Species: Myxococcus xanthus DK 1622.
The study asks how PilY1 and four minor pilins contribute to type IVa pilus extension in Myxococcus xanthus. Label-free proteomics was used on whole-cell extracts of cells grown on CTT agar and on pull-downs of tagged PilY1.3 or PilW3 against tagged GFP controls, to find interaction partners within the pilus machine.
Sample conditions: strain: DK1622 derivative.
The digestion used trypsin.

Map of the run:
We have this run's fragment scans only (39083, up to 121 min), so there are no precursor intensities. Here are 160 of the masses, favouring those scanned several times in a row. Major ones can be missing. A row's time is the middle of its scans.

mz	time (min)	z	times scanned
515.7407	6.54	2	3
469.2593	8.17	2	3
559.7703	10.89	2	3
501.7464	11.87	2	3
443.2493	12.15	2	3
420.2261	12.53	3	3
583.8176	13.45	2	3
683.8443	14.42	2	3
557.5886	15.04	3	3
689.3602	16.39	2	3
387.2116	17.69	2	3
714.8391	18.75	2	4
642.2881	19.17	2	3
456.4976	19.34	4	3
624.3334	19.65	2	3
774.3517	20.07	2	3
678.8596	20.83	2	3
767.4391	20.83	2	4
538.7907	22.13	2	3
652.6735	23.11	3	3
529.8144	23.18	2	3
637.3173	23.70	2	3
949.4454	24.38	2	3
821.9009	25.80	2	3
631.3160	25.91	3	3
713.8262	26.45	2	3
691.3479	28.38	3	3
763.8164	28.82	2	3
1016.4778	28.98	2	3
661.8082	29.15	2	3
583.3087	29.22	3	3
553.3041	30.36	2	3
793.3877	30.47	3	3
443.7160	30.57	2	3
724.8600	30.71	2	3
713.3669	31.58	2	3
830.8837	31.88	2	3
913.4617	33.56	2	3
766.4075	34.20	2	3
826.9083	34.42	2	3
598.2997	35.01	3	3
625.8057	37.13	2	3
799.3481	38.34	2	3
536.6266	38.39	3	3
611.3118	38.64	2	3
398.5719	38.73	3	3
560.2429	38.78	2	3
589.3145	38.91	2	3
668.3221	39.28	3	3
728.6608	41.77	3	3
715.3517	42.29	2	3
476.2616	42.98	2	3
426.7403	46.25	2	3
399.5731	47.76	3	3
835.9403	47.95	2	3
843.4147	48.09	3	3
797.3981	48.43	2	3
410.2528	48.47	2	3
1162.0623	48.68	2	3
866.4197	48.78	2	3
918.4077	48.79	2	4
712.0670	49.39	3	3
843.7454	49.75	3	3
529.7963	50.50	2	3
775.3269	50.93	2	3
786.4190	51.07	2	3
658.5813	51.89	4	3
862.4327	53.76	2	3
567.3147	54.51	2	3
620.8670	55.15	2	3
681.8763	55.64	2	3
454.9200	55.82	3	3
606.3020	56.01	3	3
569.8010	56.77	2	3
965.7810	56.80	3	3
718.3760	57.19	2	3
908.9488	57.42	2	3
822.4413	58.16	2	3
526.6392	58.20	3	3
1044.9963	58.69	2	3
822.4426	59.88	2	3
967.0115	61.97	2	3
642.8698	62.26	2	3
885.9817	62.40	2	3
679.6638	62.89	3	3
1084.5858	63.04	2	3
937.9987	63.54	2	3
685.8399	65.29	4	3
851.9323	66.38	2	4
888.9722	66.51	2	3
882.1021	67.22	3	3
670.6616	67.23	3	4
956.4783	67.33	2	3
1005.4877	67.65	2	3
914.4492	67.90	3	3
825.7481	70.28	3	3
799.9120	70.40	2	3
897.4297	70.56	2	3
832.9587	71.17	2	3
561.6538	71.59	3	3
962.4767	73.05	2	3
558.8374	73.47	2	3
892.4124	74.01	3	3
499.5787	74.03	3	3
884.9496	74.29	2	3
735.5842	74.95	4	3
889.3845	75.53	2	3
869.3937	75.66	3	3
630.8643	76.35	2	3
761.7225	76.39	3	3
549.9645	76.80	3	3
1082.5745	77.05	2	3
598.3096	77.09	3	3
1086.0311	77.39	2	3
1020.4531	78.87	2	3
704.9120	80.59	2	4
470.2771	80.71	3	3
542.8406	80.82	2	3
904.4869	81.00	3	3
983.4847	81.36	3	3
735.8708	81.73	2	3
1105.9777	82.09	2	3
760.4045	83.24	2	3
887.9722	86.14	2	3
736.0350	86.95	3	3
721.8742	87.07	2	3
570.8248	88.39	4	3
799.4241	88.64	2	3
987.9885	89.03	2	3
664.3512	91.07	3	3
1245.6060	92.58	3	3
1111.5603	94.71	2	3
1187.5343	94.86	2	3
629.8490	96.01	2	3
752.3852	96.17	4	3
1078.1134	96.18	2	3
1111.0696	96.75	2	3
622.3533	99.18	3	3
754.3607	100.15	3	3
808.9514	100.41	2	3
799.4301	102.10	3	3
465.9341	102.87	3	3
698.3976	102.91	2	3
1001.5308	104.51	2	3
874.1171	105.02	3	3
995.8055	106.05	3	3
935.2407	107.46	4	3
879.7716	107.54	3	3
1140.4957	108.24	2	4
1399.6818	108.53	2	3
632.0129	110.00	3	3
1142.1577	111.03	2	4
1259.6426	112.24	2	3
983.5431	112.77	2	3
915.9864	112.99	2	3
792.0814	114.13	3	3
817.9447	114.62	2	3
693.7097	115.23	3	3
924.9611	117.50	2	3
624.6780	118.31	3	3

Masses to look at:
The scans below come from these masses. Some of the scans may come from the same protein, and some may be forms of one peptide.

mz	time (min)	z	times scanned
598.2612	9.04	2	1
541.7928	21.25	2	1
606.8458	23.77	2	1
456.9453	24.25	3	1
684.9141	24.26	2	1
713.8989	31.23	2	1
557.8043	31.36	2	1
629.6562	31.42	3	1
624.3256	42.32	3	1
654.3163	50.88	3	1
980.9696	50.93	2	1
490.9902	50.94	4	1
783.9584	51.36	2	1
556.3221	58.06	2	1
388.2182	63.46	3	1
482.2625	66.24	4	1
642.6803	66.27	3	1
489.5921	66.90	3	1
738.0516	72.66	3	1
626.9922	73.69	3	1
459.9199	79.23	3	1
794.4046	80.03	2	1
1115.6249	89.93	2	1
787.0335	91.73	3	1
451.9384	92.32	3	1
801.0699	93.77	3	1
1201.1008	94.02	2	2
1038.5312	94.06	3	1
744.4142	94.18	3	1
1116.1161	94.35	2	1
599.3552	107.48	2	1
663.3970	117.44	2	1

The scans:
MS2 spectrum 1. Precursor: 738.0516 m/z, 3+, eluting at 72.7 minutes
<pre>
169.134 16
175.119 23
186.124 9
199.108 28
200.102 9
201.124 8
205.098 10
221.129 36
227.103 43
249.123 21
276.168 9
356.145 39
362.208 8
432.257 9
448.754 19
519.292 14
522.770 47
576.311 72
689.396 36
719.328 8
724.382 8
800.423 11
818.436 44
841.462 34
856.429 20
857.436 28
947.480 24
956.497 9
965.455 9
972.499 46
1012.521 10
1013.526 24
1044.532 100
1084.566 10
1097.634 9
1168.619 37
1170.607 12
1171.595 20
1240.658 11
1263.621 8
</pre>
Interpreted peaks: 175.119 is y1, 199.108 is PE-CO internal, 201.124 is TV internal, 221.129 is a2, 227.103 is PE internal, 249.123 is b2, 356.145 is PEE internal, 362.208 is b3, 432.257 is y4, 519.292 is y5, 522.770 is y10 2+, 576.311 is y6, 689.396 is y7, 800.423 is y8-H2O, 818.436 is y8, 841.462 is b7, 947.480 is y9, 972.499 is b8, 1044.532 is y10, 1168.619 is b10, 1240.658 is y12
Candidate: TFLITHQMPVPEELGSGTVR 0.99

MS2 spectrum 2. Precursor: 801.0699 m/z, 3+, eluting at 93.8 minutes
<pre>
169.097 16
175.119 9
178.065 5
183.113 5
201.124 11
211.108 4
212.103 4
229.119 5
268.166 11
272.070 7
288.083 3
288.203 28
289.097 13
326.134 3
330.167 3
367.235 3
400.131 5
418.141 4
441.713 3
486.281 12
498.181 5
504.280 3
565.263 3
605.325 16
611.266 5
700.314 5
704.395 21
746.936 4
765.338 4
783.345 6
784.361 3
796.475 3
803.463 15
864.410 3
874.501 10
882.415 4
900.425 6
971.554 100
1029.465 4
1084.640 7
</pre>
Interpreted peaks: 169.097 is PA internal, 175.119 is y1, 201.124 is a2, 211.108 is b2-H2O, 229.119 is b2, 268.166 is PAV internal, 288.083 is DN[Deamidated]G internal, 288.203 is y2, 289.097 is C[Carbamidomethyl]Q internal, 326.134 is b3-H2O, 330.167 is TVE internal, 367.235 is PAVV internal, 400.131 is EC[Carbamidomethyl]Q-H2O internal, 418.141 is EC[Carbamidomethyl]Q internal, 486.281 is y9 2+, 498.181 is b5-H2O, 504.280 is y4, 605.325 is y5, 611.266 is b6-H2O, 700.314 is b7, 704.395 is y6, 803.463 is y7, 874.501 is y8, 882.415 is b9-H2O, 900.425 is b9, 971.554 is y9, 1084.640 is y10
Candidate: EVDN[Deamidated]GLATVEC[Carbamidomethyl]QLPAVVTTDLR 0.95

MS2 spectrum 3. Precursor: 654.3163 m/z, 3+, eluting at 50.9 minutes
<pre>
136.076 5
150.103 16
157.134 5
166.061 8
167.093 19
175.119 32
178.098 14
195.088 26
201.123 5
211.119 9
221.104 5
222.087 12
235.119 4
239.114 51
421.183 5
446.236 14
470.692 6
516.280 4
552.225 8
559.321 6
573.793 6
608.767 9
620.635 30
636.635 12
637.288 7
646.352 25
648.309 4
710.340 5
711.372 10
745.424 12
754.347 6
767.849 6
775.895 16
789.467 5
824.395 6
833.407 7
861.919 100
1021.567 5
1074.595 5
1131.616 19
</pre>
Interpreted peaks: 136.076 is Y immonium, 167.093 is HG-CO internal, 175.119 is y1, 195.088 is HG internal, 201.123 is SL internal, 211.119 is a2, 221.104 is b2-H2O, 239.114 is b2, 446.236 is y4, 470.692 is b8 2+, 552.225 is b9 2+, 559.321 is y5, 608.767 is b10 2+, 620.635 is y16 3+, 646.352 is y6, 648.309 is parent-H2O 3+, 711.372 is y12 2+, 745.424 is y7, 775.895 is y13 2+, 833.407 is y14 2+, 861.919 is y15 2+, 1021.567 is y9
Candidate: THGDEERDYLVSLGVDR 0.99

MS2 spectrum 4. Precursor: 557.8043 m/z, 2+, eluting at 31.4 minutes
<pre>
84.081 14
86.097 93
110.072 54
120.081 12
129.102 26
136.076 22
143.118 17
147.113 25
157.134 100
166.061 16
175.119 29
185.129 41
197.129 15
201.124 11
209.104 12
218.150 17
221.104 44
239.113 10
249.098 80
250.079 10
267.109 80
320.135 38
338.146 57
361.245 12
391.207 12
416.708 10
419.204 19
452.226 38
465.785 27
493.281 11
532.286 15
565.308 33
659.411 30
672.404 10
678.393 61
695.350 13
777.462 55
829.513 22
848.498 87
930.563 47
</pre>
Interpreted peaks: 86.097 is L/I immonium, 110.072 is H immonium, 136.076 is Y immonium, 175.119 is y1, 209.104 is HA internal, 239.113 is a2, 249.098 is b2-H2O, 267.109 is b2, 320.135 is b3-H2O, 338.146 is b3, 419.204 is b4-H2O, 452.226 is y4, 493.281 is y9 2+, 532.286 is b5-H2O, 565.308 is y5, 678.393 is y6, 777.462 is y7, 848.498 is y8
Candidate: EHAVLIGYGR 0.99

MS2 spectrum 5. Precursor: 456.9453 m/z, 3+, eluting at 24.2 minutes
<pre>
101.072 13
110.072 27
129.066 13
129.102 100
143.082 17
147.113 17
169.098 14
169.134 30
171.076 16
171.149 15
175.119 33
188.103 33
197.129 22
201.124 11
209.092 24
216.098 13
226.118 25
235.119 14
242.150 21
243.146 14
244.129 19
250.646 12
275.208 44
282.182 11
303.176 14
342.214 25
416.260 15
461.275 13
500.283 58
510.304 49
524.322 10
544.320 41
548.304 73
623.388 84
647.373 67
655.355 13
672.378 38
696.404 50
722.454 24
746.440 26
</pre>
Interpreted peaks: 129.102 is y1-H2O, 147.113 is y1, 226.118 is b2-NH3, 243.146 is b2, 275.208 is y2, 282.182 is PAI internal, 342.214 is b3, 461.275 is y4, 510.304 is b5, 548.304 is y5, 623.388 is b6, 647.373 is y6, 722.454 is b7, 746.440 is y7
Candidate: NKVPAIVVSADKK 0.99

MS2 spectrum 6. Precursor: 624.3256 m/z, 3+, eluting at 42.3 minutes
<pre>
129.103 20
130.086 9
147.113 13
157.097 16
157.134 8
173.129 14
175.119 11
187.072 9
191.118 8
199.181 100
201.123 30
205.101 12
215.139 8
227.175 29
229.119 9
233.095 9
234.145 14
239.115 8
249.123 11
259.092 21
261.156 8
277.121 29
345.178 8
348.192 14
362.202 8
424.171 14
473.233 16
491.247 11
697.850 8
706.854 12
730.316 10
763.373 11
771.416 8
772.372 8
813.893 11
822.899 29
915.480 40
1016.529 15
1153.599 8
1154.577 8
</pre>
Interpreted peaks: 129.103 is y1-H2O, 130.086 is y1-NH3, 147.113 is y1, 199.181 is a2, 201.123 is EV-CO internal, 205.101 is TM-CO internal, 215.139 is IT internal, 227.175 is b2, 229.119 is EV internal, 233.095 is TM internal, 234.145 is y2, 239.115 is HT internal, 345.178 is y3-NH3, 362.202 is y3, 473.233 is y4-H2O, 491.247 is y4, 697.850 is y13-H2O 2+, 706.854 is y13 2+, 763.373 is y14-H2O 2+, 772.372 is y14 2+, 813.893 is y15-H2O 2+, 822.899 is y15 2+, 915.480 is y8, 1016.529 is y9
Candidate: LITMTSAHTPEVVEQSK 0.99

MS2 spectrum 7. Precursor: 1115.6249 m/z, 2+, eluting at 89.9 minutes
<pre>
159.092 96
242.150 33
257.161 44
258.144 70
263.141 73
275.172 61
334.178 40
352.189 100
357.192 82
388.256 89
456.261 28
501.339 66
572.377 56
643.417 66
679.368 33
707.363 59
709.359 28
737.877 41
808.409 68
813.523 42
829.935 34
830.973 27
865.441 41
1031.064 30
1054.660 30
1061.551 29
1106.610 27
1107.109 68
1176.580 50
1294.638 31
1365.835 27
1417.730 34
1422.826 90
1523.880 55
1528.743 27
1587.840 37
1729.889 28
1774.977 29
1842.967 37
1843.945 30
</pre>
Interpreted peaks: 159.092 is W immonium, 242.150 is QL internal, 257.161 is y2-H2O, 258.144 is y2-NH3, 275.172 is y2, 357.192 is b3, 388.256 is y3, 456.261 is b4, 501.339 is y4, 572.377 is y5, 643.417 is y6, 679.368 is a6, 707.363 is b6, 709.359 is b13 2+, 737.877 is b14 2+, 808.409 is b7, 813.523 is y8, 829.935 is b16 2+, 830.973 is y16 2+, 865.441 is b8, 1054.660 is y10, 1061.551 is b10, 1106.610 is parent-H2O 2+, 1107.109 is parent-NH3 2+, 1176.580 is b11, 1417.730 is b13, 1422.826 is y14, 1523.880 is y15, 1587.840 is b15, 1729.889 is b17, 1774.977 is y17, 1842.967 is b18
Candidate: AVWVNHTGPVDQLGIAALLQK 0.99

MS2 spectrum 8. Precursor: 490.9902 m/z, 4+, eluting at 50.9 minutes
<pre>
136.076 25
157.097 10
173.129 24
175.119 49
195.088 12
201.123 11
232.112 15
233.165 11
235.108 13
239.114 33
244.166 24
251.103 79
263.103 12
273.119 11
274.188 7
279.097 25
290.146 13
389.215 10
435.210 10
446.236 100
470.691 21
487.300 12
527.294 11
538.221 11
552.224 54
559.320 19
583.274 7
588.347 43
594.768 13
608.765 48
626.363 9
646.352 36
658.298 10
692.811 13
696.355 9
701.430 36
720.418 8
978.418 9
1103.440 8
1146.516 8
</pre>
The same neutral mass as scan 3, in a different charge state and at about the same time. Recurring here: scan 3's b2, b8 2+, b9 2+, b10 2+, y1, y4, y5 and y6.
Interpreted peaks: 136.076 is Y immonium, 157.097 is GV internal, 173.129 is SL-CO internal, 175.119 is y1, 195.088 is HG internal, 201.123 is SL internal, 239.114 is b2, 251.103 is DY-CO internal, 273.119 is y2-NH3, 279.097 is DY internal, 290.146 is y2, 389.215 is y3, 446.236 is y4, 470.691 is b8 2+, 552.224 is b9 2+, 559.320 is y5, 608.765 is b10 2+, 646.352 is y6, 658.298 is b11 2+, 692.811 is b12-H2O 2+, 1103.440 is b9
Candidate: THGDEERDYLVSLGVDR 0.99

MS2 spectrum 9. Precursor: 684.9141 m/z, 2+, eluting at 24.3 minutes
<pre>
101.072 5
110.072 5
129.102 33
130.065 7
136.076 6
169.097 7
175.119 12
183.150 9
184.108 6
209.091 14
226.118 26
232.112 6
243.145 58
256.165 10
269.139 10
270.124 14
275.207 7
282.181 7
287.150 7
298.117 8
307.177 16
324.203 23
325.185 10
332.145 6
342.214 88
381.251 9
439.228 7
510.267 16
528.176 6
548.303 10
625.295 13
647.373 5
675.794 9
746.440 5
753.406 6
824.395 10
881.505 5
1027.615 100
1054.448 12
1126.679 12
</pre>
The same neutral mass as scan 5, in a different charge state and at about the same time. The peaks in common include that scan's b2, b3, y2, y5, y6 and y7.
Interpreted peaks: 129.102 is y1-H2O, 169.097 is PA internal, 226.118 is b2-NH3, 243.145 is b2, 275.207 is y2, 282.181 is PAI internal, 324.203 is b3-H2O, 325.185 is b3-NH3, 342.214 is b3, 381.251 is VPAI internal, 548.303 is y5, 647.373 is y6, 746.440 is y7, 1027.615 is y10, 1126.679 is y11
Candidate: NKVPAIVVSADKK 0.99

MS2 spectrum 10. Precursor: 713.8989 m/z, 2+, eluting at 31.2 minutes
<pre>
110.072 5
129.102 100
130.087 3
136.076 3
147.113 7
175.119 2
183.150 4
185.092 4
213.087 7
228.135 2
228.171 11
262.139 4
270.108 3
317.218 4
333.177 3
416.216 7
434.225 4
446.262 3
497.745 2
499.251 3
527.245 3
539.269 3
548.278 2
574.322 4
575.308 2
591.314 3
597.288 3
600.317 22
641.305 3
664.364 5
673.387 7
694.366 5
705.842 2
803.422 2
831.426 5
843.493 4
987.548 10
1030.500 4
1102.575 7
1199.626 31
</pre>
Interpreted peaks: 129.102 is y1-H2O, 130.087 is y1-NH3, 147.113 is y1, 185.092 is PD-CO internal, 213.087 is PD internal, 228.135 is VQ internal, 228.171 is b2, 270.108 is PDG internal, 317.218 is y3, 446.262 is y4, 527.245 is PDGSGI internal, 574.322 is y5, 591.314 is y12-H2O 2+, 600.317 is y12 2+, 664.364 is y13 2+, 673.387 is y6, 843.493 is y8, 987.548 is y10, 1102.575 is y11, 1199.626 is y12
Candidate: VKPDGSGIVQEGLK 0.99

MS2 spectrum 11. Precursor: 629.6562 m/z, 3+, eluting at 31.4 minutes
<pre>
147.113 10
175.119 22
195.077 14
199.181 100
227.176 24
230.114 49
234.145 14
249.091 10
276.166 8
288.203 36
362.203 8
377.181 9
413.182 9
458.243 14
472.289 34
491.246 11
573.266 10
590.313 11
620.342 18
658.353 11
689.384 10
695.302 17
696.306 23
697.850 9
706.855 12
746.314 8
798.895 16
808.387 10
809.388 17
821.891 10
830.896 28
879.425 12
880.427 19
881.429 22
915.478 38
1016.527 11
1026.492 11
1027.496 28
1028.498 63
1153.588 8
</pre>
Compared with scan 6, the neutral mass is about 15.99 Da heavier. The peaks in common include that scan's b2, y1, y2, y3, y4, y8, y9 and y13 2+. Shifted by that mass, divided by the ion's charge: scan 6's y15 2+ to 830.896.
Interpreted peaks: 147.113 is y1, 199.181 is a2, 227.176 is b2, 234.145 is y2, 249.091 is TM[Oxidation] internal, 362.203 is y3, 458.243 is y8 2+, 491.246 is y4, 590.313 is y5, 689.384 is y6, 697.850 is y13-H2O 2+, 706.855 is y13 2+, 798.895 is y15-CH4SO 2+, 821.891 is y15-H2O 2+, 830.896 is y15 2+, 915.478 is y8, 1016.527 is y9, 1153.588 is y10
Candidate: LITM[Oxidation]TSAHTPEVVEQSK 0.99

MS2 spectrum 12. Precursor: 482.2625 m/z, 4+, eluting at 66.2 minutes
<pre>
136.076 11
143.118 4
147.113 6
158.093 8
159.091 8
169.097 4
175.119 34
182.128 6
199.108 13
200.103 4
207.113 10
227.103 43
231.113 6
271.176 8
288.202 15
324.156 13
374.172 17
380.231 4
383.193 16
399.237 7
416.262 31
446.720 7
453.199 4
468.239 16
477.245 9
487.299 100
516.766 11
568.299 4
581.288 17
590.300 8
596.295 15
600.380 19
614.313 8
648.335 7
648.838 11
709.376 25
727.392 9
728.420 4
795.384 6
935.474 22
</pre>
Interpreted peaks: 158.093 is y1-NH3, 175.119 is y1, 199.108 is a2, 200.103 is AQ internal, 227.103 is b2, 271.176 is y2-NH3, 288.202 is y2, 324.156 is PEP internal, 374.172 is PEF internal, 399.237 is y3-NH3, 416.262 is y3, 453.199 is PEPE internal, 468.239 is b8-H2O 2+, 477.245 is b4, 487.299 is y4, 516.766 is b9-H2O 2+, 581.288 is b10-H2O 2+, 590.300 is b10 2+, 596.295 is b5-H2O, 600.380 is y5, 614.313 is b5, 709.376 is b6-H2O, 727.392 is b6, 935.474 is b8-H2O
Candidate: EPIHHLPEPEFIAQLR 0.99

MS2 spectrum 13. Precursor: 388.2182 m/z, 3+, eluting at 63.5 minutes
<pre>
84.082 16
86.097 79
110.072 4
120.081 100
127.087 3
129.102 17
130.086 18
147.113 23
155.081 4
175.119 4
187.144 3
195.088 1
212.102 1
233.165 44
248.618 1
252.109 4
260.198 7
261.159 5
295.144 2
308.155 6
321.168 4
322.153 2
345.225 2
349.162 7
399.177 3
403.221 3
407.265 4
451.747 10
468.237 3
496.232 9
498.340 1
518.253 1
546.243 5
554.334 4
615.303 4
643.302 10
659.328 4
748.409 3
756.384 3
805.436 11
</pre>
Interpreted peaks: 84.082 is K-NH3 immonium, 86.097 is L/I immonium, 110.072 is H immonium, 120.081 is F immonium, 127.087 is PG-CO internal, 129.102 is y1-H2O, 130.086 is y1-NH3, 147.113 is y1, 155.081 is PG internal, 195.088 is GH internal, 212.102 is PGG internal, 233.165 is a2, 252.109 is GGH internal, 260.198 is y2, 261.159 is b2, 295.144 is FF internal, 349.162 is PGGH internal, 399.177 is GGHF internal, 403.221 is y7 2+, 407.265 is y3, 451.747 is y8 2+, 496.232 is PGGHF internal, 554.334 is y4, 643.302 is PGGHFF internal, 748.409 is y6, 756.384 is b7, 805.436 is y7
Candidate: LFPGGHFFIK 0.99

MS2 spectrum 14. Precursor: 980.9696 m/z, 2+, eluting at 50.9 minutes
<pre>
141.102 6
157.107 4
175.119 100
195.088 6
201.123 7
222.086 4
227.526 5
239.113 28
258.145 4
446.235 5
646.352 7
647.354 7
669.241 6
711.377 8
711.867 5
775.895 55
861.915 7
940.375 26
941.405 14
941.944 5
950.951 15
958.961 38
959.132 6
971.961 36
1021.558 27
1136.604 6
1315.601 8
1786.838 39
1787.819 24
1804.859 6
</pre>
The same neutral mass as scan 3, at another charge and at about the same time. The peaks in common include that scan's b2, y1, y4, y6, y9, y12 2+, y13 2+ and y15 2+.
Interpreted peaks: 157.107 is y1-H2O, 175.119 is y1, 195.088 is HG internal, 201.123 is SL internal, 239.113 is b2, 258.145 is SLG internal, 446.235 is y4, 646.352 is y6, 669.241 is b6, 711.377 is y12 2+, 775.895 is y13 2+, 861.915 is y15 2+, 940.375 is b8, 971.961 is parent-H2O 2+, 1021.558 is y9, 1136.604 is y10, 1315.601 is b11, 1786.838 is b16
Candidate: THGDEERDYLVSLGVDR 0.99

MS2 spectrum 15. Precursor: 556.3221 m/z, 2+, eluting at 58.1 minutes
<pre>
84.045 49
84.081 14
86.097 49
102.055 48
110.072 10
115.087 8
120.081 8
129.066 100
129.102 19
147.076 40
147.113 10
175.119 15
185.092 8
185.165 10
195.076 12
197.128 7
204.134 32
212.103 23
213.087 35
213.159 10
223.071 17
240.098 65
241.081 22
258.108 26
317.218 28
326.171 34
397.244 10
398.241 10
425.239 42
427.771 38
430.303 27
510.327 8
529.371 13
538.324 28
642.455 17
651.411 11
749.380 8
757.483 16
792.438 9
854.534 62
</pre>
Interpreted peaks: 84.045 is E-H2O immonium, 84.081 is K-NH3 immonium, 86.097 is L/I immonium, 102.055 is a1, 129.102 is y1-H2O, 147.113 is y1, 185.092 is PD-CO internal, 185.165 is LV-CO internal, 204.134 is y2, 213.087 is PD internal, 213.159 is LV internal, 240.098 is b2-H2O, 241.081 is b2-NH3, 258.108 is b2, 317.218 is y3, 326.171 is PDL internal, 425.239 is PDLV internal, 427.771 is y8 2+, 430.303 is y4, 529.371 is y5, 538.324 is PDLVI internal, 642.455 is y6, 651.411 is PDLVIL internal, 757.483 is y7, 854.534 is y8
Candidate: EQPDLVILGK 0.99

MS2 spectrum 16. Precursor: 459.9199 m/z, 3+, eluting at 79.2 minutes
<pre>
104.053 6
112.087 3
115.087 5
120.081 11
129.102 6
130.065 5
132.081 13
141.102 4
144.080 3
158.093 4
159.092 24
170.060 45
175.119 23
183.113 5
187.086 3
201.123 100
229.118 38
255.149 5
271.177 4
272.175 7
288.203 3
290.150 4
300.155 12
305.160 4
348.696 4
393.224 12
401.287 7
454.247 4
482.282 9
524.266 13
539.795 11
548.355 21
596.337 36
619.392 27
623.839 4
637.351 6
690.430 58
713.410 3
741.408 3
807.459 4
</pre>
Interpreted peaks: 104.053 is M immonium, 112.087 is R-NH3 immonium, 120.081 is F immonium, 158.093 is y1-NH3, 159.092 is W immonium, 175.119 is y1, 272.175 is a2, 305.160 is y2-NH3, 393.224 is y3, 454.247 is parent-NH3 3+, 482.282 is y8 2+, 524.266 is y4, 539.795 is y9 2+, 596.337 is y10 2+, 637.351 is y5, 713.410 is a6, 741.408 is b6, 807.459 is y7
Candidate: WIDRGILMAFR 0.99
Probable co-eluting peptide: DLAAFIIR, 2+, precursor 459.77. Ions: 229.118 is b2, 288.203 is y2, 300.155 is b3, 401.287 is y3, 548.355 is y4, 619.392 is y5, 690.430 is y6

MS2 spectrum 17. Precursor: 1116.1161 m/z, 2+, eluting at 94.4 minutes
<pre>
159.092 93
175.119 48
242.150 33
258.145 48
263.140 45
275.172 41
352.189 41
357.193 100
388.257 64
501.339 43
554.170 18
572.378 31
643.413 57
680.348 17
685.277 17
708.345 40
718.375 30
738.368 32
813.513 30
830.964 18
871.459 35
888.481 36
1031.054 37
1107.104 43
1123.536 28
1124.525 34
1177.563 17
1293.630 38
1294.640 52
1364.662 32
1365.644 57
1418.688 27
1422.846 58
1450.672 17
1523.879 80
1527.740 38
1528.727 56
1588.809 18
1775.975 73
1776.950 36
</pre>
Relative to scan 7, the neutral mass is about 0.98 Da heavier. The peaks in common include scan 7's y3, y4, y5, y6, y8, y14, y15 and y16 2+. Moved by the same mass, divided by the ion's charge: that scan's b6 to 708.345, b11 to 1177.563, b13 to 1418.688, b14 2+ to 738.368, b15 to 1588.809.
Interpreted peaks: 159.092 is W immonium, 242.150 is QL internal, 258.145 is y2-NH3, 275.172 is y2, 357.193 is b3, 388.257 is y3, 501.339 is y4, 572.378 is y5, 643.413 is y6, 680.348 is a6, 708.345 is b6, 738.368 is b14 2+, 813.513 is y8, 830.964 is y16 2+, 888.481 is y17 2+, 1031.054 is y19 2+, 1107.104 is parent-H2O 2+, 1177.563 is b11, 1418.688 is b13, 1422.846 is y14, 1523.879 is y15, 1588.809 is b15, 1775.975 is y17
Candidate: AVWVN[Deamidated]HTGPVDQLGIAALLQK 0.98

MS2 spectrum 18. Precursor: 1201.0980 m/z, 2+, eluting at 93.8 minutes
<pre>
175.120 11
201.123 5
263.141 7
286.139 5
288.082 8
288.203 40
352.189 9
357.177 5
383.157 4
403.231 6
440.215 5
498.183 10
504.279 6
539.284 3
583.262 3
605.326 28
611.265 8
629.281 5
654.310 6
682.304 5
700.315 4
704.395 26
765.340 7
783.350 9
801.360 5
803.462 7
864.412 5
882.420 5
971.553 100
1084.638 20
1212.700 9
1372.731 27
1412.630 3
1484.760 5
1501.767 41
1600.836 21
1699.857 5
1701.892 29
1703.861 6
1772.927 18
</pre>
The same neutral mass as scan 2, at another charge and at about the same time. Shared peaks include that scan's y1, y2, y4, y5, y6, y7, y9 and y10.
Interpreted peaks: 175.120 is y1, 201.123 is a2, 286.139 is N[Deamidated]GL internal, 288.082 is DN[Deamidated]G internal, 288.203 is y2, 357.177 is N[Deamidated]GLA internal, 403.231 is y3, 498.183 is b5-H2O, 504.279 is y4, 605.326 is y5, 611.265 is b6-H2O, 629.281 is b6, 682.304 is b7-H2O, 700.315 is b7, 704.395 is y6, 783.350 is b8-H2O, 801.360 is b8, 803.462 is y7, 882.420 is b9-H2O, 971.553 is y9, 1084.638 is y10, 1212.700 is y11, 1372.731 is y12, 1412.630 is b13-H2O, 1501.767 is y13, 1600.836 is y14, 1701.892 is y15, 1772.927 is y16
Candidate: EVDN[Deamidated]GLATVEC[Carbamidomethyl]QLPAVVTTDLR 0.90

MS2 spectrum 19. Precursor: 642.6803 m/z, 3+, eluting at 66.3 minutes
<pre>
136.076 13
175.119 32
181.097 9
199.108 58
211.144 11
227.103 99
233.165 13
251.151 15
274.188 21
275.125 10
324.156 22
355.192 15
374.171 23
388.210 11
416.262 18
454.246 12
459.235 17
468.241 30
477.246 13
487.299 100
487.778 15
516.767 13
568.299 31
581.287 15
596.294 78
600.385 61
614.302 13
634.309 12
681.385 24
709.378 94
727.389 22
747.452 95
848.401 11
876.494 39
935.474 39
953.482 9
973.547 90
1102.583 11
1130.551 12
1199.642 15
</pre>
The same neutral mass as scan 12, at another charge and at about the same time. Shared peaks include that scan's b2, b4, b5, b6, y1, y3, y4 and y5.
Interpreted peaks: 175.119 is y1, 199.108 is a2, 211.144 is PI internal, 227.103 is b2, 251.151 is IH internal, 275.125 is HH internal, 324.156 is PEP internal, 355.192 is b6-H2O 2+, 374.171 is PEF internal, 388.210 is IHH internal, 416.262 is y3, 459.235 is b4-H2O, 468.241 is b8-H2O 2+, 477.246 is b4, 487.299 is y4, 516.767 is b9-H2O 2+, 581.287 is b10-H2O 2+, 596.294 is b5-H2O, 600.385 is y5, 614.302 is b5, 709.378 is b6-H2O, 727.389 is b6, 747.452 is y6, 876.494 is y7, 935.474 is b8-H2O, 953.482 is b8, 973.547 is y8, 1102.583 is y9, 1199.642 is y10
Candidate: EPIHHLPEPEFIAQLR 0.99

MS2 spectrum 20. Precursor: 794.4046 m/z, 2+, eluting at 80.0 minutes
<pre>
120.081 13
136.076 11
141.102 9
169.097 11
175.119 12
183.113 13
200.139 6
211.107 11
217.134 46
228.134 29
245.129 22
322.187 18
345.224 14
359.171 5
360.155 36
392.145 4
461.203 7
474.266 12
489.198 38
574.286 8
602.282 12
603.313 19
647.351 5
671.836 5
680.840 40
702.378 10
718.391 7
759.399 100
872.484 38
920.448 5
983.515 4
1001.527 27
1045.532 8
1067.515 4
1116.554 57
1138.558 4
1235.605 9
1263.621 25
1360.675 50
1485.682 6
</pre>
Interpreted peaks: 120.081 is F immonium, 175.119 is y1, 200.139 is a2, 211.107 is b2-NH3, 217.134 is PF-CO internal, 228.134 is b2, 245.129 is PF internal, 345.224 is y3, 359.171 is NPF internal, 360.155 is PFD internal, 392.145 is FDE internal, 474.266 is y4, 489.198 is PFDE internal, 602.282 is PFDEI internal, 603.313 is y5, 671.836 is y12-H2O 2+, 680.840 is y12 2+, 702.378 is y6, 759.399 is y7, 872.484 is y8, 983.515 is y9-H2O, 1001.527 is y9, 1116.554 is y10, 1263.621 is y11, 1360.675 is y12
Candidate: INPFDEIGVEEGLR 0.99

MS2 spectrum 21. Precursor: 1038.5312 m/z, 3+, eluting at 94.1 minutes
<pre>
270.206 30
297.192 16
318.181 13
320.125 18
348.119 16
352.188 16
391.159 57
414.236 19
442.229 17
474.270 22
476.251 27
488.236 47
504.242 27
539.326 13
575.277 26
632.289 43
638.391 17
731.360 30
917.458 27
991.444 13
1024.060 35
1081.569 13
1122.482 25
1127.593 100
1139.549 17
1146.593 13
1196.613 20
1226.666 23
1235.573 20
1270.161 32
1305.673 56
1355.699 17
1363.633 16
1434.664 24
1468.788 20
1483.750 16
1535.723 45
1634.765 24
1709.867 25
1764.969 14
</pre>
Interpreted peaks: 297.192 is PAK internal, 318.181 is FGI internal, 320.125 is DFG internal, 391.159 is b4, 476.251 is a5, 488.236 is y4, 504.242 is b5, 575.277 is b6, 632.289 is y6, 638.391 is PAKLEV internal, 731.360 is y7, 917.458 is y9, 1024.060 is y20 2+, 1081.569 is y21 2+, 1127.593 is y11, 1196.613 is y23 2+, 1226.666 is y12, 1270.161 is b25 2+, 1305.673 is y25 2+, 1355.699 is y13, 1468.788 is y14, 1764.969 is y17
Candidate: ADFGIAFTEDGPQPAKLEVPISVVGSPEDK 0.99
Probable co-eluting peptide: VGDGIVTAQIMDTWDGIER, 2+, precursor 1038.51. Ions: 442.229 is b5, 474.270 is y4, 991.444 is y8, 1122.482 is y9, 1235.573 is y10, 1363.633 is y11, 1434.664 is y12, 1535.723 is y13

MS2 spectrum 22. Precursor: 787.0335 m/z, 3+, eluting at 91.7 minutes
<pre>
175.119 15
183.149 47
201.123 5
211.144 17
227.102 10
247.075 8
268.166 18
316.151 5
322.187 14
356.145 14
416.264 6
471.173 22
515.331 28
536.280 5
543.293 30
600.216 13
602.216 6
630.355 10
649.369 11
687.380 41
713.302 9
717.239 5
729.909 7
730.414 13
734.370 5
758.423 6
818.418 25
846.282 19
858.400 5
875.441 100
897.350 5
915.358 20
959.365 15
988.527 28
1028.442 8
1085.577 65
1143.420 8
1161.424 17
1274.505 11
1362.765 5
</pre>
Interpreted peaks: 175.119 is y1, 183.149 is LP-CO internal, 201.123 is LS internal, 211.144 is LP internal, 227.102 is PE internal, 247.075 is b2, 268.166 is PIG internal, 316.151 is LSD internal, 356.145 is PEE internal, 416.264 is y3, 471.173 is DPEE internal, 515.331 is y4, 543.293 is y10 2+, 600.216 is PEEDE internal, 602.216 is b5, 630.355 is y5, 687.380 is y6, 713.302 is PEEDEL internal, 717.239 is b6, 818.418 is y7, 846.282 is b7, 875.441 is y8, 959.365 is b8, 988.527 is y9, 1085.577 is y10, 1143.420 is b10-H2O, 1161.424 is b10, 1274.505 is b11
Candidate: MDPEEDELSDLPIGMGDVQLR 0.99

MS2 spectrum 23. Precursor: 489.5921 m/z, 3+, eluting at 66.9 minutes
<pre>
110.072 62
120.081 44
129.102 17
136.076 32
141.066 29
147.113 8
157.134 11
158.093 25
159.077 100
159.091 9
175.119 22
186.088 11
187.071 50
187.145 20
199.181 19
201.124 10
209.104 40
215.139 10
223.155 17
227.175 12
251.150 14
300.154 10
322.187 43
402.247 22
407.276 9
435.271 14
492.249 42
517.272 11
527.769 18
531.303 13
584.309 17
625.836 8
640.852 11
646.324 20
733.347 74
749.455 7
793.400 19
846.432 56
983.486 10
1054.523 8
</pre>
Interpreted peaks: 110.072 is H immonium, 158.093 is y1-NH3, 159.077 is a2, 175.119 is y1, 187.071 is b2, 199.181 is LL-CO internal, 201.124 is IS internal, 209.104 is AH internal, 223.155 is HI-CO internal, 227.175 is LL internal, 251.150 is HI internal, 300.154 is b3, 322.187 is LAH internal, 402.247 is y3, 435.271 is LLAH internal, 492.249 is y8 2+, 517.272 is y4, 527.769 is y9 2+, 584.309 is y10 2+, 640.852 is y11 2+, 733.347 is y6, 846.432 is y7, 983.486 is y8, 1054.523 is y9
Candidate: DALLAHISEDLNR 0.99

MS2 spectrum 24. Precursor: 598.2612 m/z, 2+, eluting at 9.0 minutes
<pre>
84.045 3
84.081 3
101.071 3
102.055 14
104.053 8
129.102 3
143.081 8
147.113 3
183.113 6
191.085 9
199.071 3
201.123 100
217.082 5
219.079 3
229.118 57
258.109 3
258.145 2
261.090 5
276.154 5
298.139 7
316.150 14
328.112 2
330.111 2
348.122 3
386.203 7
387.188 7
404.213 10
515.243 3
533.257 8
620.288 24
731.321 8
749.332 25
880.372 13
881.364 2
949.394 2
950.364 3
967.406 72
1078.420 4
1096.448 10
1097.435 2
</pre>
Interpreted peaks: 84.045 is E-H2O immonium, 84.081 is K-NH3 immonium, 101.071 is Q immonium, 102.055 is E immonium, 104.053 is M immonium, 129.102 is y1-H2O, 147.113 is y1, 191.085 is SM-CO internal, 199.071 is ES-H2O internal, 201.123 is a2, 217.082 is ES internal, 219.079 is SM internal, 229.118 is b2, 258.109 is EQ internal, 258.145 is y2-H2O, 261.090 is ME internal, 276.154 is y2, 298.139 is b3-H2O, 316.150 is b3, 330.111 is ESM-H2O internal, 348.122 is ESM internal, 386.203 is y3-H2O, 387.188 is y3-NH3, 404.213 is y3, 515.243 is y4-H2O, 533.257 is y4, 620.288 is y5, 731.321 is y6-H2O, 749.332 is y6, 880.372 is y7, 949.394 is y8-H2O, 967.406 is y8, 1096.448 is y9
Candidate: VESMESEQEK 0.99

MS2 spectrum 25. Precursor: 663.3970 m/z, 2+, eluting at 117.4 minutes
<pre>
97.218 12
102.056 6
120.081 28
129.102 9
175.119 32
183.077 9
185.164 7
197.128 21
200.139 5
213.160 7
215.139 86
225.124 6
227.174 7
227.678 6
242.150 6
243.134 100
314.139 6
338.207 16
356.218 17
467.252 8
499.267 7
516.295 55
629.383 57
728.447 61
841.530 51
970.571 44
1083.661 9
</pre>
Interpreted peaks: 102.056 is a1, 175.119 is y1, 185.164 is LV-CO internal, 213.160 is LV internal, 215.139 is a2, 225.124 is b2-H2O, 227.174 is LL internal, 243.134 is b2, 338.207 is b3-H2O, 356.218 is b3, 467.252 is b4-H2O, 499.267 is y4-NH3, 516.295 is y4, 629.383 is y5, 728.447 is y6, 841.530 is y7, 970.571 is y8, 1083.661 is y9
Candidate: ELLELVLPMLR 0.99

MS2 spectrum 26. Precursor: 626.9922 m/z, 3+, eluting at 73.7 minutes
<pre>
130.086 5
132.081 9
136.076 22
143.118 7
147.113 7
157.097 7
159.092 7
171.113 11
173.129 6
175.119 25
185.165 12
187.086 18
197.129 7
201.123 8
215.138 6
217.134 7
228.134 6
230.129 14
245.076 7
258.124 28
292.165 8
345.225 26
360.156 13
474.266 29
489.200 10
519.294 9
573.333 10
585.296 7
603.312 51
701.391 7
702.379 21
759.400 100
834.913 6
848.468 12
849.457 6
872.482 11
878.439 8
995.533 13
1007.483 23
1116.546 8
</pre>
Compared with scan 20, the neutral mass is about 291.16 Da heavier. Recurring here: scan 20's y1, y3, y4, y5, y6, y7, y8 and y10. Moved by the same mass: scan 20's b2 to 519.294 (b4 here).
Interpreted peaks: 136.076 is Y immonium, 143.118 is IG-CO internal, 157.097 is GV internal, 171.113 is IG internal, 175.119 is y1, 228.134 is IN internal, 245.076 is DE internal, 292.165 is b2, 345.225 is y3, 360.156 is PFD internal, 474.266 is y4, 489.200 is PFDE internal, 519.294 is b4, 585.296 is y5-H2O, 603.312 is y5, 702.379 is y6, 759.400 is y7, 872.482 is y8, 878.439 is b7, 1007.483 is b8, 1116.546 is y10
Candidate: YKINPFDEIGVEEGLR 0.99

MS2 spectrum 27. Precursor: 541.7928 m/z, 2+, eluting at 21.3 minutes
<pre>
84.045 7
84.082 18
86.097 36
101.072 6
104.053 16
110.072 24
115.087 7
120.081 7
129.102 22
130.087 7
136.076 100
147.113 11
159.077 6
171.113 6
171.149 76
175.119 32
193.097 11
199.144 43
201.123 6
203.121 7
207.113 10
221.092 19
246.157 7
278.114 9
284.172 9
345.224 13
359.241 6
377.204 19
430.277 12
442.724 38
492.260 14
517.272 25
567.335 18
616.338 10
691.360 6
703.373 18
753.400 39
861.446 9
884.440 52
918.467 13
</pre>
Interpreted peaks: 84.045 is E-H2O immonium, 86.097 is L/I immonium, 104.053 is M immonium, 110.072 is H immonium, 171.149 is a2, 175.119 is y1, 199.144 is b2, 246.157 is y2, 284.172 is y5 2+, 359.241 is y3, 377.204 is y7 2+, 430.277 is y4, 442.724 is y8 2+, 492.260 is y9 2+, 567.335 is y5, 753.400 is y7, 884.440 is y8
Candidate: VVMGEHALAR 0.99
Probable co-eluting peptide: YGGTSVGDVAR, 2+, precursor 541.27. Ions: 221.092 is b2, 278.114 is b3, 345.224 is y3, 517.272 is y5, 616.338 is y6, 703.373 is y7, 861.446 is y9, 918.467 is y10

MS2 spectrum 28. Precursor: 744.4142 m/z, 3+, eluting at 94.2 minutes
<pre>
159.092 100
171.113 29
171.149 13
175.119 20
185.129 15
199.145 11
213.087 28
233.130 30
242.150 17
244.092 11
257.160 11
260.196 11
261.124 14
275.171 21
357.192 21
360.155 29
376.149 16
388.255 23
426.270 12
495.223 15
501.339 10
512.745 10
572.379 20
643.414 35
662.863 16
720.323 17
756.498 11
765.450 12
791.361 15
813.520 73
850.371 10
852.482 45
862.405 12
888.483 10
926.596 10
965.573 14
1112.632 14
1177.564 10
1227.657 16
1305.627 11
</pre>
The same neutral mass as scan 17, at another charge and at about the same time. Recurring here: scan 17's b11, y2, y3, y4, y5, y6, y8 and y17 2+.
Interpreted peaks: 159.092 is W immonium, 171.113 is b2, 185.129 is IA internal, 242.150 is QL internal, 244.092 is DQ internal, 257.160 is y2-H2O, 275.171 is y2, 357.192 is b3, 388.255 is y3, 426.270 is ALLQ internal, 501.339 is y4, 572.379 is y5, 643.414 is y6, 756.498 is y7, 813.520 is y8, 888.483 is y17 2+, 926.596 is y9, 1177.564 is b11, 1305.627 is b12
Candidate: AVWVN[Deamidated]HTGPVDQLGIAALLQK 0.90

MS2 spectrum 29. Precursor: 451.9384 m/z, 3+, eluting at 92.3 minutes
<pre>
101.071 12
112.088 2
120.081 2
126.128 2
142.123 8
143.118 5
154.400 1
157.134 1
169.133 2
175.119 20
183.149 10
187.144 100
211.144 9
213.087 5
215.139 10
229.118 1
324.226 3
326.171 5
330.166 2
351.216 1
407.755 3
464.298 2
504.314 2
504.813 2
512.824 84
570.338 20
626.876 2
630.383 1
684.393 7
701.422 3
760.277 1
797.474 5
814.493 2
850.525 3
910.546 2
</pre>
Interpreted peaks: 112.088 is R-NH3 immonium, 175.119 is y1, 183.149 is PL-CO internal, 187.144 is a2, 211.144 is PL internal, 213.087 is DP internal, 215.139 is b2, 229.118 is ID internal, 324.226 is PLL internal, 326.171 is IDP internal, 330.166 is b3, 351.216 is y5 2+, 407.755 is y6 2+, 464.298 is y7 2+, 504.314 is y8-NH3 2+, 504.813 is y8-NH3 2+ isotope, 512.824 is y8 2+, 570.338 is y9 2+, 626.876 is y10 2+, 630.383 is y4, 684.393 is y5-NH3, 701.422 is y5, 797.474 is y6-NH3
Candidate: TIDPLLAWLRR 0.99

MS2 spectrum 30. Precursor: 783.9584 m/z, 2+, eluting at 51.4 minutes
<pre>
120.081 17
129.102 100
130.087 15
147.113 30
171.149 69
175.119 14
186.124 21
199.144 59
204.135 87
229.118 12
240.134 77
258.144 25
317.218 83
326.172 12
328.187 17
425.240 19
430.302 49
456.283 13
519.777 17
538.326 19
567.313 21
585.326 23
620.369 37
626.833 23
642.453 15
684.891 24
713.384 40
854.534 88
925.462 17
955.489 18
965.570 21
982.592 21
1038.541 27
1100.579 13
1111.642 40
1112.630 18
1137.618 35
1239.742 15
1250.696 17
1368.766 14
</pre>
Against scan 15, the neutral mass is about 455.27 Da heavier. Recurring here: that scan's y1, y2, y3, y4, y6 and y8. Shifted by that mass: that scan's b2 to 713.384 (b6 here).
Interpreted peaks: 129.102 is y1-H2O, 130.087 is y1-NH3, 147.113 is y1, 171.149 is a2, 186.124 is y2-H2O, 199.144 is b2, 204.135 is y2, 229.118 is VE internal, 240.134 is EK-H2O internal, 258.144 is EK internal, 317.218 is y3, 326.172 is PDL internal, 328.187 is b3, 425.240 is PDLV internal, 430.302 is y4, 456.283 is b4, 519.777 is b9 2+, 538.326 is PDLVI internal, 567.313 is b5-H2O, 585.326 is b5, 620.369 is y11 2+, 642.453 is y6, 684.891 is y12 2+, 713.384 is b6, 854.534 is y8, 925.462 is b8, 965.570 is y9-NH3, 982.592 is y9, 1038.541 is b9, 1111.642 is y10, 1137.618 is b10, 1239.742 is y11, 1250.696 is b11, 1368.766 is y12
Candidate: VVEKEQPDLVILGK 0.99

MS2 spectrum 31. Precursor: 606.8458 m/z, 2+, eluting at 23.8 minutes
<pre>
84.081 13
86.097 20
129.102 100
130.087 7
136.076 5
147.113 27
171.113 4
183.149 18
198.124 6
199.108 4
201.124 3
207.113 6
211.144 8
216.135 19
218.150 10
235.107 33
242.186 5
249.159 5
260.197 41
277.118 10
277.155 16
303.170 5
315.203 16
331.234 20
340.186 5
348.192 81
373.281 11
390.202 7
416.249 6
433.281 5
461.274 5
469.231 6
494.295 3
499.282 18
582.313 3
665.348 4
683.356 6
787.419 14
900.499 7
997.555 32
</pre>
Interpreted peaks: 84.081 is K-NH3 immonium, 86.097 is L/I immonium, 129.102 is y1-H2O, 130.087 is y1-NH3, 147.113 is y1, 198.124 is b2-H2O, 199.108 is b2-NH3, 201.124 is y2-NH3, 216.135 is b2, 218.150 is y2, 315.203 is y3, 340.186 is PIE internal, 416.249 is y4, 469.231 is PIEE internal, 499.282 is y9 2+, 582.313 is PIEEL internal, 683.356 is PIEELT internal, 787.419 is y7, 900.499 is y8, 997.555 is y9
Candidate: SKPIEELTPAK 0.99

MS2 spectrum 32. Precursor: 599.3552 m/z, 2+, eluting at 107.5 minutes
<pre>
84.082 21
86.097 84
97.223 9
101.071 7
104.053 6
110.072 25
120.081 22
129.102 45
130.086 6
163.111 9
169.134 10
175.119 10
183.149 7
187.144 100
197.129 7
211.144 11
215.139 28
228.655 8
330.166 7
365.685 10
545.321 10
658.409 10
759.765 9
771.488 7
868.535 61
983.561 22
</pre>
Against scan 29, this peptide measures about 156.10 Da lighter. The peaks in common include scan 29's b2, b3 and y1. Moved by the same mass: scan 29's y5 to 545.321 (y4 here).
Interpreted peaks: 86.097 is L/I immonium, 175.119 is y1, 183.149 is PL-CO internal, 187.144 is a2, 197.129 is b2-H2O, 211.144 is PL internal, 215.139 is b2, 330.166 is b3, 545.321 is y4, 658.409 is y5, 771.488 is y6, 868.535 is y7, 983.561 is y8
Candidate: TIDPLLAWLR 0.99

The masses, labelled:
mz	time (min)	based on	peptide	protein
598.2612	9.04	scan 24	VESMESEQEK	etfB
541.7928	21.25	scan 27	VVMGEHALAR	Potassium efflux system family protein (Q1DA42)
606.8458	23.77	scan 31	SKPIEELTPAK	etfB
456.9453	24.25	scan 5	NKVPAIVVSADKK	etfB
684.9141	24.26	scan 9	NKVPAIVVSADKK	etfB
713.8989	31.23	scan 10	VKPDGSGIVQEGLK	etfB
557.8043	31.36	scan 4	EHAVLIGYGR	Potassium efflux system family protein (Q1DA42)
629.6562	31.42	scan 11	LITM[Oxidation]TSAHTPEVVEQSK	Response regulator (A0A4Y6AXJ5)
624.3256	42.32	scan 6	LITMTSAHTPEVVEQSK	Response regulator (A0A4Y6AXJ5)
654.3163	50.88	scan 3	THGDEERDYLVSLGVDR	Potassium efflux system family protein (Q1DA42)
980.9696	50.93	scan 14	THGDEERDYLVSLGVDR	Potassium efflux system family protein (Q1DA42)
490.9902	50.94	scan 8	THGDEERDYLVSLGVDR	Potassium efflux system family protein (Q1DA42)
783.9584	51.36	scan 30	VVEKEQPDLVILGK	etfB
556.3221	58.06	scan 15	EQPDLVILGK	etfB
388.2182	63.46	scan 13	LFPGGHFFIK	Thioesterase domain protein (Q1D6P2)
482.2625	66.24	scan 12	EPIHHLPEPEFIAQLR	Thioesterase domain protein (Q1D6P2)
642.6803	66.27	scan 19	EPIHHLPEPEFIAQLR	Thioesterase domain protein (Q1D6P2)
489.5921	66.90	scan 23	DALLAHISEDLNR	Thioesterase domain protein (Q1D6P2)
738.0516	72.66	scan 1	TFLITHQMPVPEELGSGTVR	Response regulator (A0A4Y6AXJ5)
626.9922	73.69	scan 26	YKINPFDEIGVEEGLR	etfB
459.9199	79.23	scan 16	WIDRGILMAFR	Response regulator (A0A4Y6AXJ5)
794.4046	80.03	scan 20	INPFDEIGVEEGLR	etfB
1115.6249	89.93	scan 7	AVWVNHTGPVDQLGIAALLQK	etfB
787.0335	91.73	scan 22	MDPEEDELSDLPIGMGDVQLR	Potassium efflux system family protein (Q1DA42)
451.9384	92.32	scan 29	TIDPLLAWLRR	Potassium efflux system family protein (Q1DA42)
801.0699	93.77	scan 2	EVDN[Deamidated]GLATVEC[Carbamidomethyl]QLPAVVTTDLR	etfB
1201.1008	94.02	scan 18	EVDN[Deamidated]GLATVEC[Carbamidomethyl]QLPAVVTTDLR	etfB
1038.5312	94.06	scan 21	ADFGIAFTEDGPQPAKLEVPISVVGSPEDK	Thioesterase domain protein (Q1D6P2)
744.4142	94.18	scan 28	AVWVN[Deamidated]HTGPVDQLGIAALLQK	etfB
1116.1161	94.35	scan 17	AVWVN[Deamidated]HTGPVDQLGIAALLQK	etfB
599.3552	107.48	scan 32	TIDPLLAWLR	Potassium efflux system family protein (Q1DA42)
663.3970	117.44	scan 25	ELLELVLPMLR	Thioesterase domain protein (Q1D6P2)

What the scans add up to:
- Scans 1, 6, 11 and 16: 3 peptides of Response regulator (BHS09_05610, A0A4Y6AXJ5). These scans cover residues 38-48, 63-82 and 159-175 of its 206 residues.
- Scans 2, 5, 7, 9, 10, 15, 17, 18, 20, 24, 26, 28, 30 and 31: 10 peptides of Electron transfer flavoprotein subunit beta (etfB, Q1CZW6). These scans cover residues 19-48, 82-116, 145-167, 174-195 and 212-222 of its 265 residues.
- Scans 3, 4, 8, 14, 22, 27, 29 and 32: 6 peptides of Potassium efflux system family protein (MXAN_2260, Q1DA42). These scans cover residues 393-403, 411-441 and 529-555 of its 583 residues.
- Scans 12, 13, 19, 21, 23 and 25: 5 peptides of Thioesterase domain protein (MXAN_3486, Q1D6P2). These scans cover residues 147-162, 176-216, 239-248 and 252-264 of its 270 residues.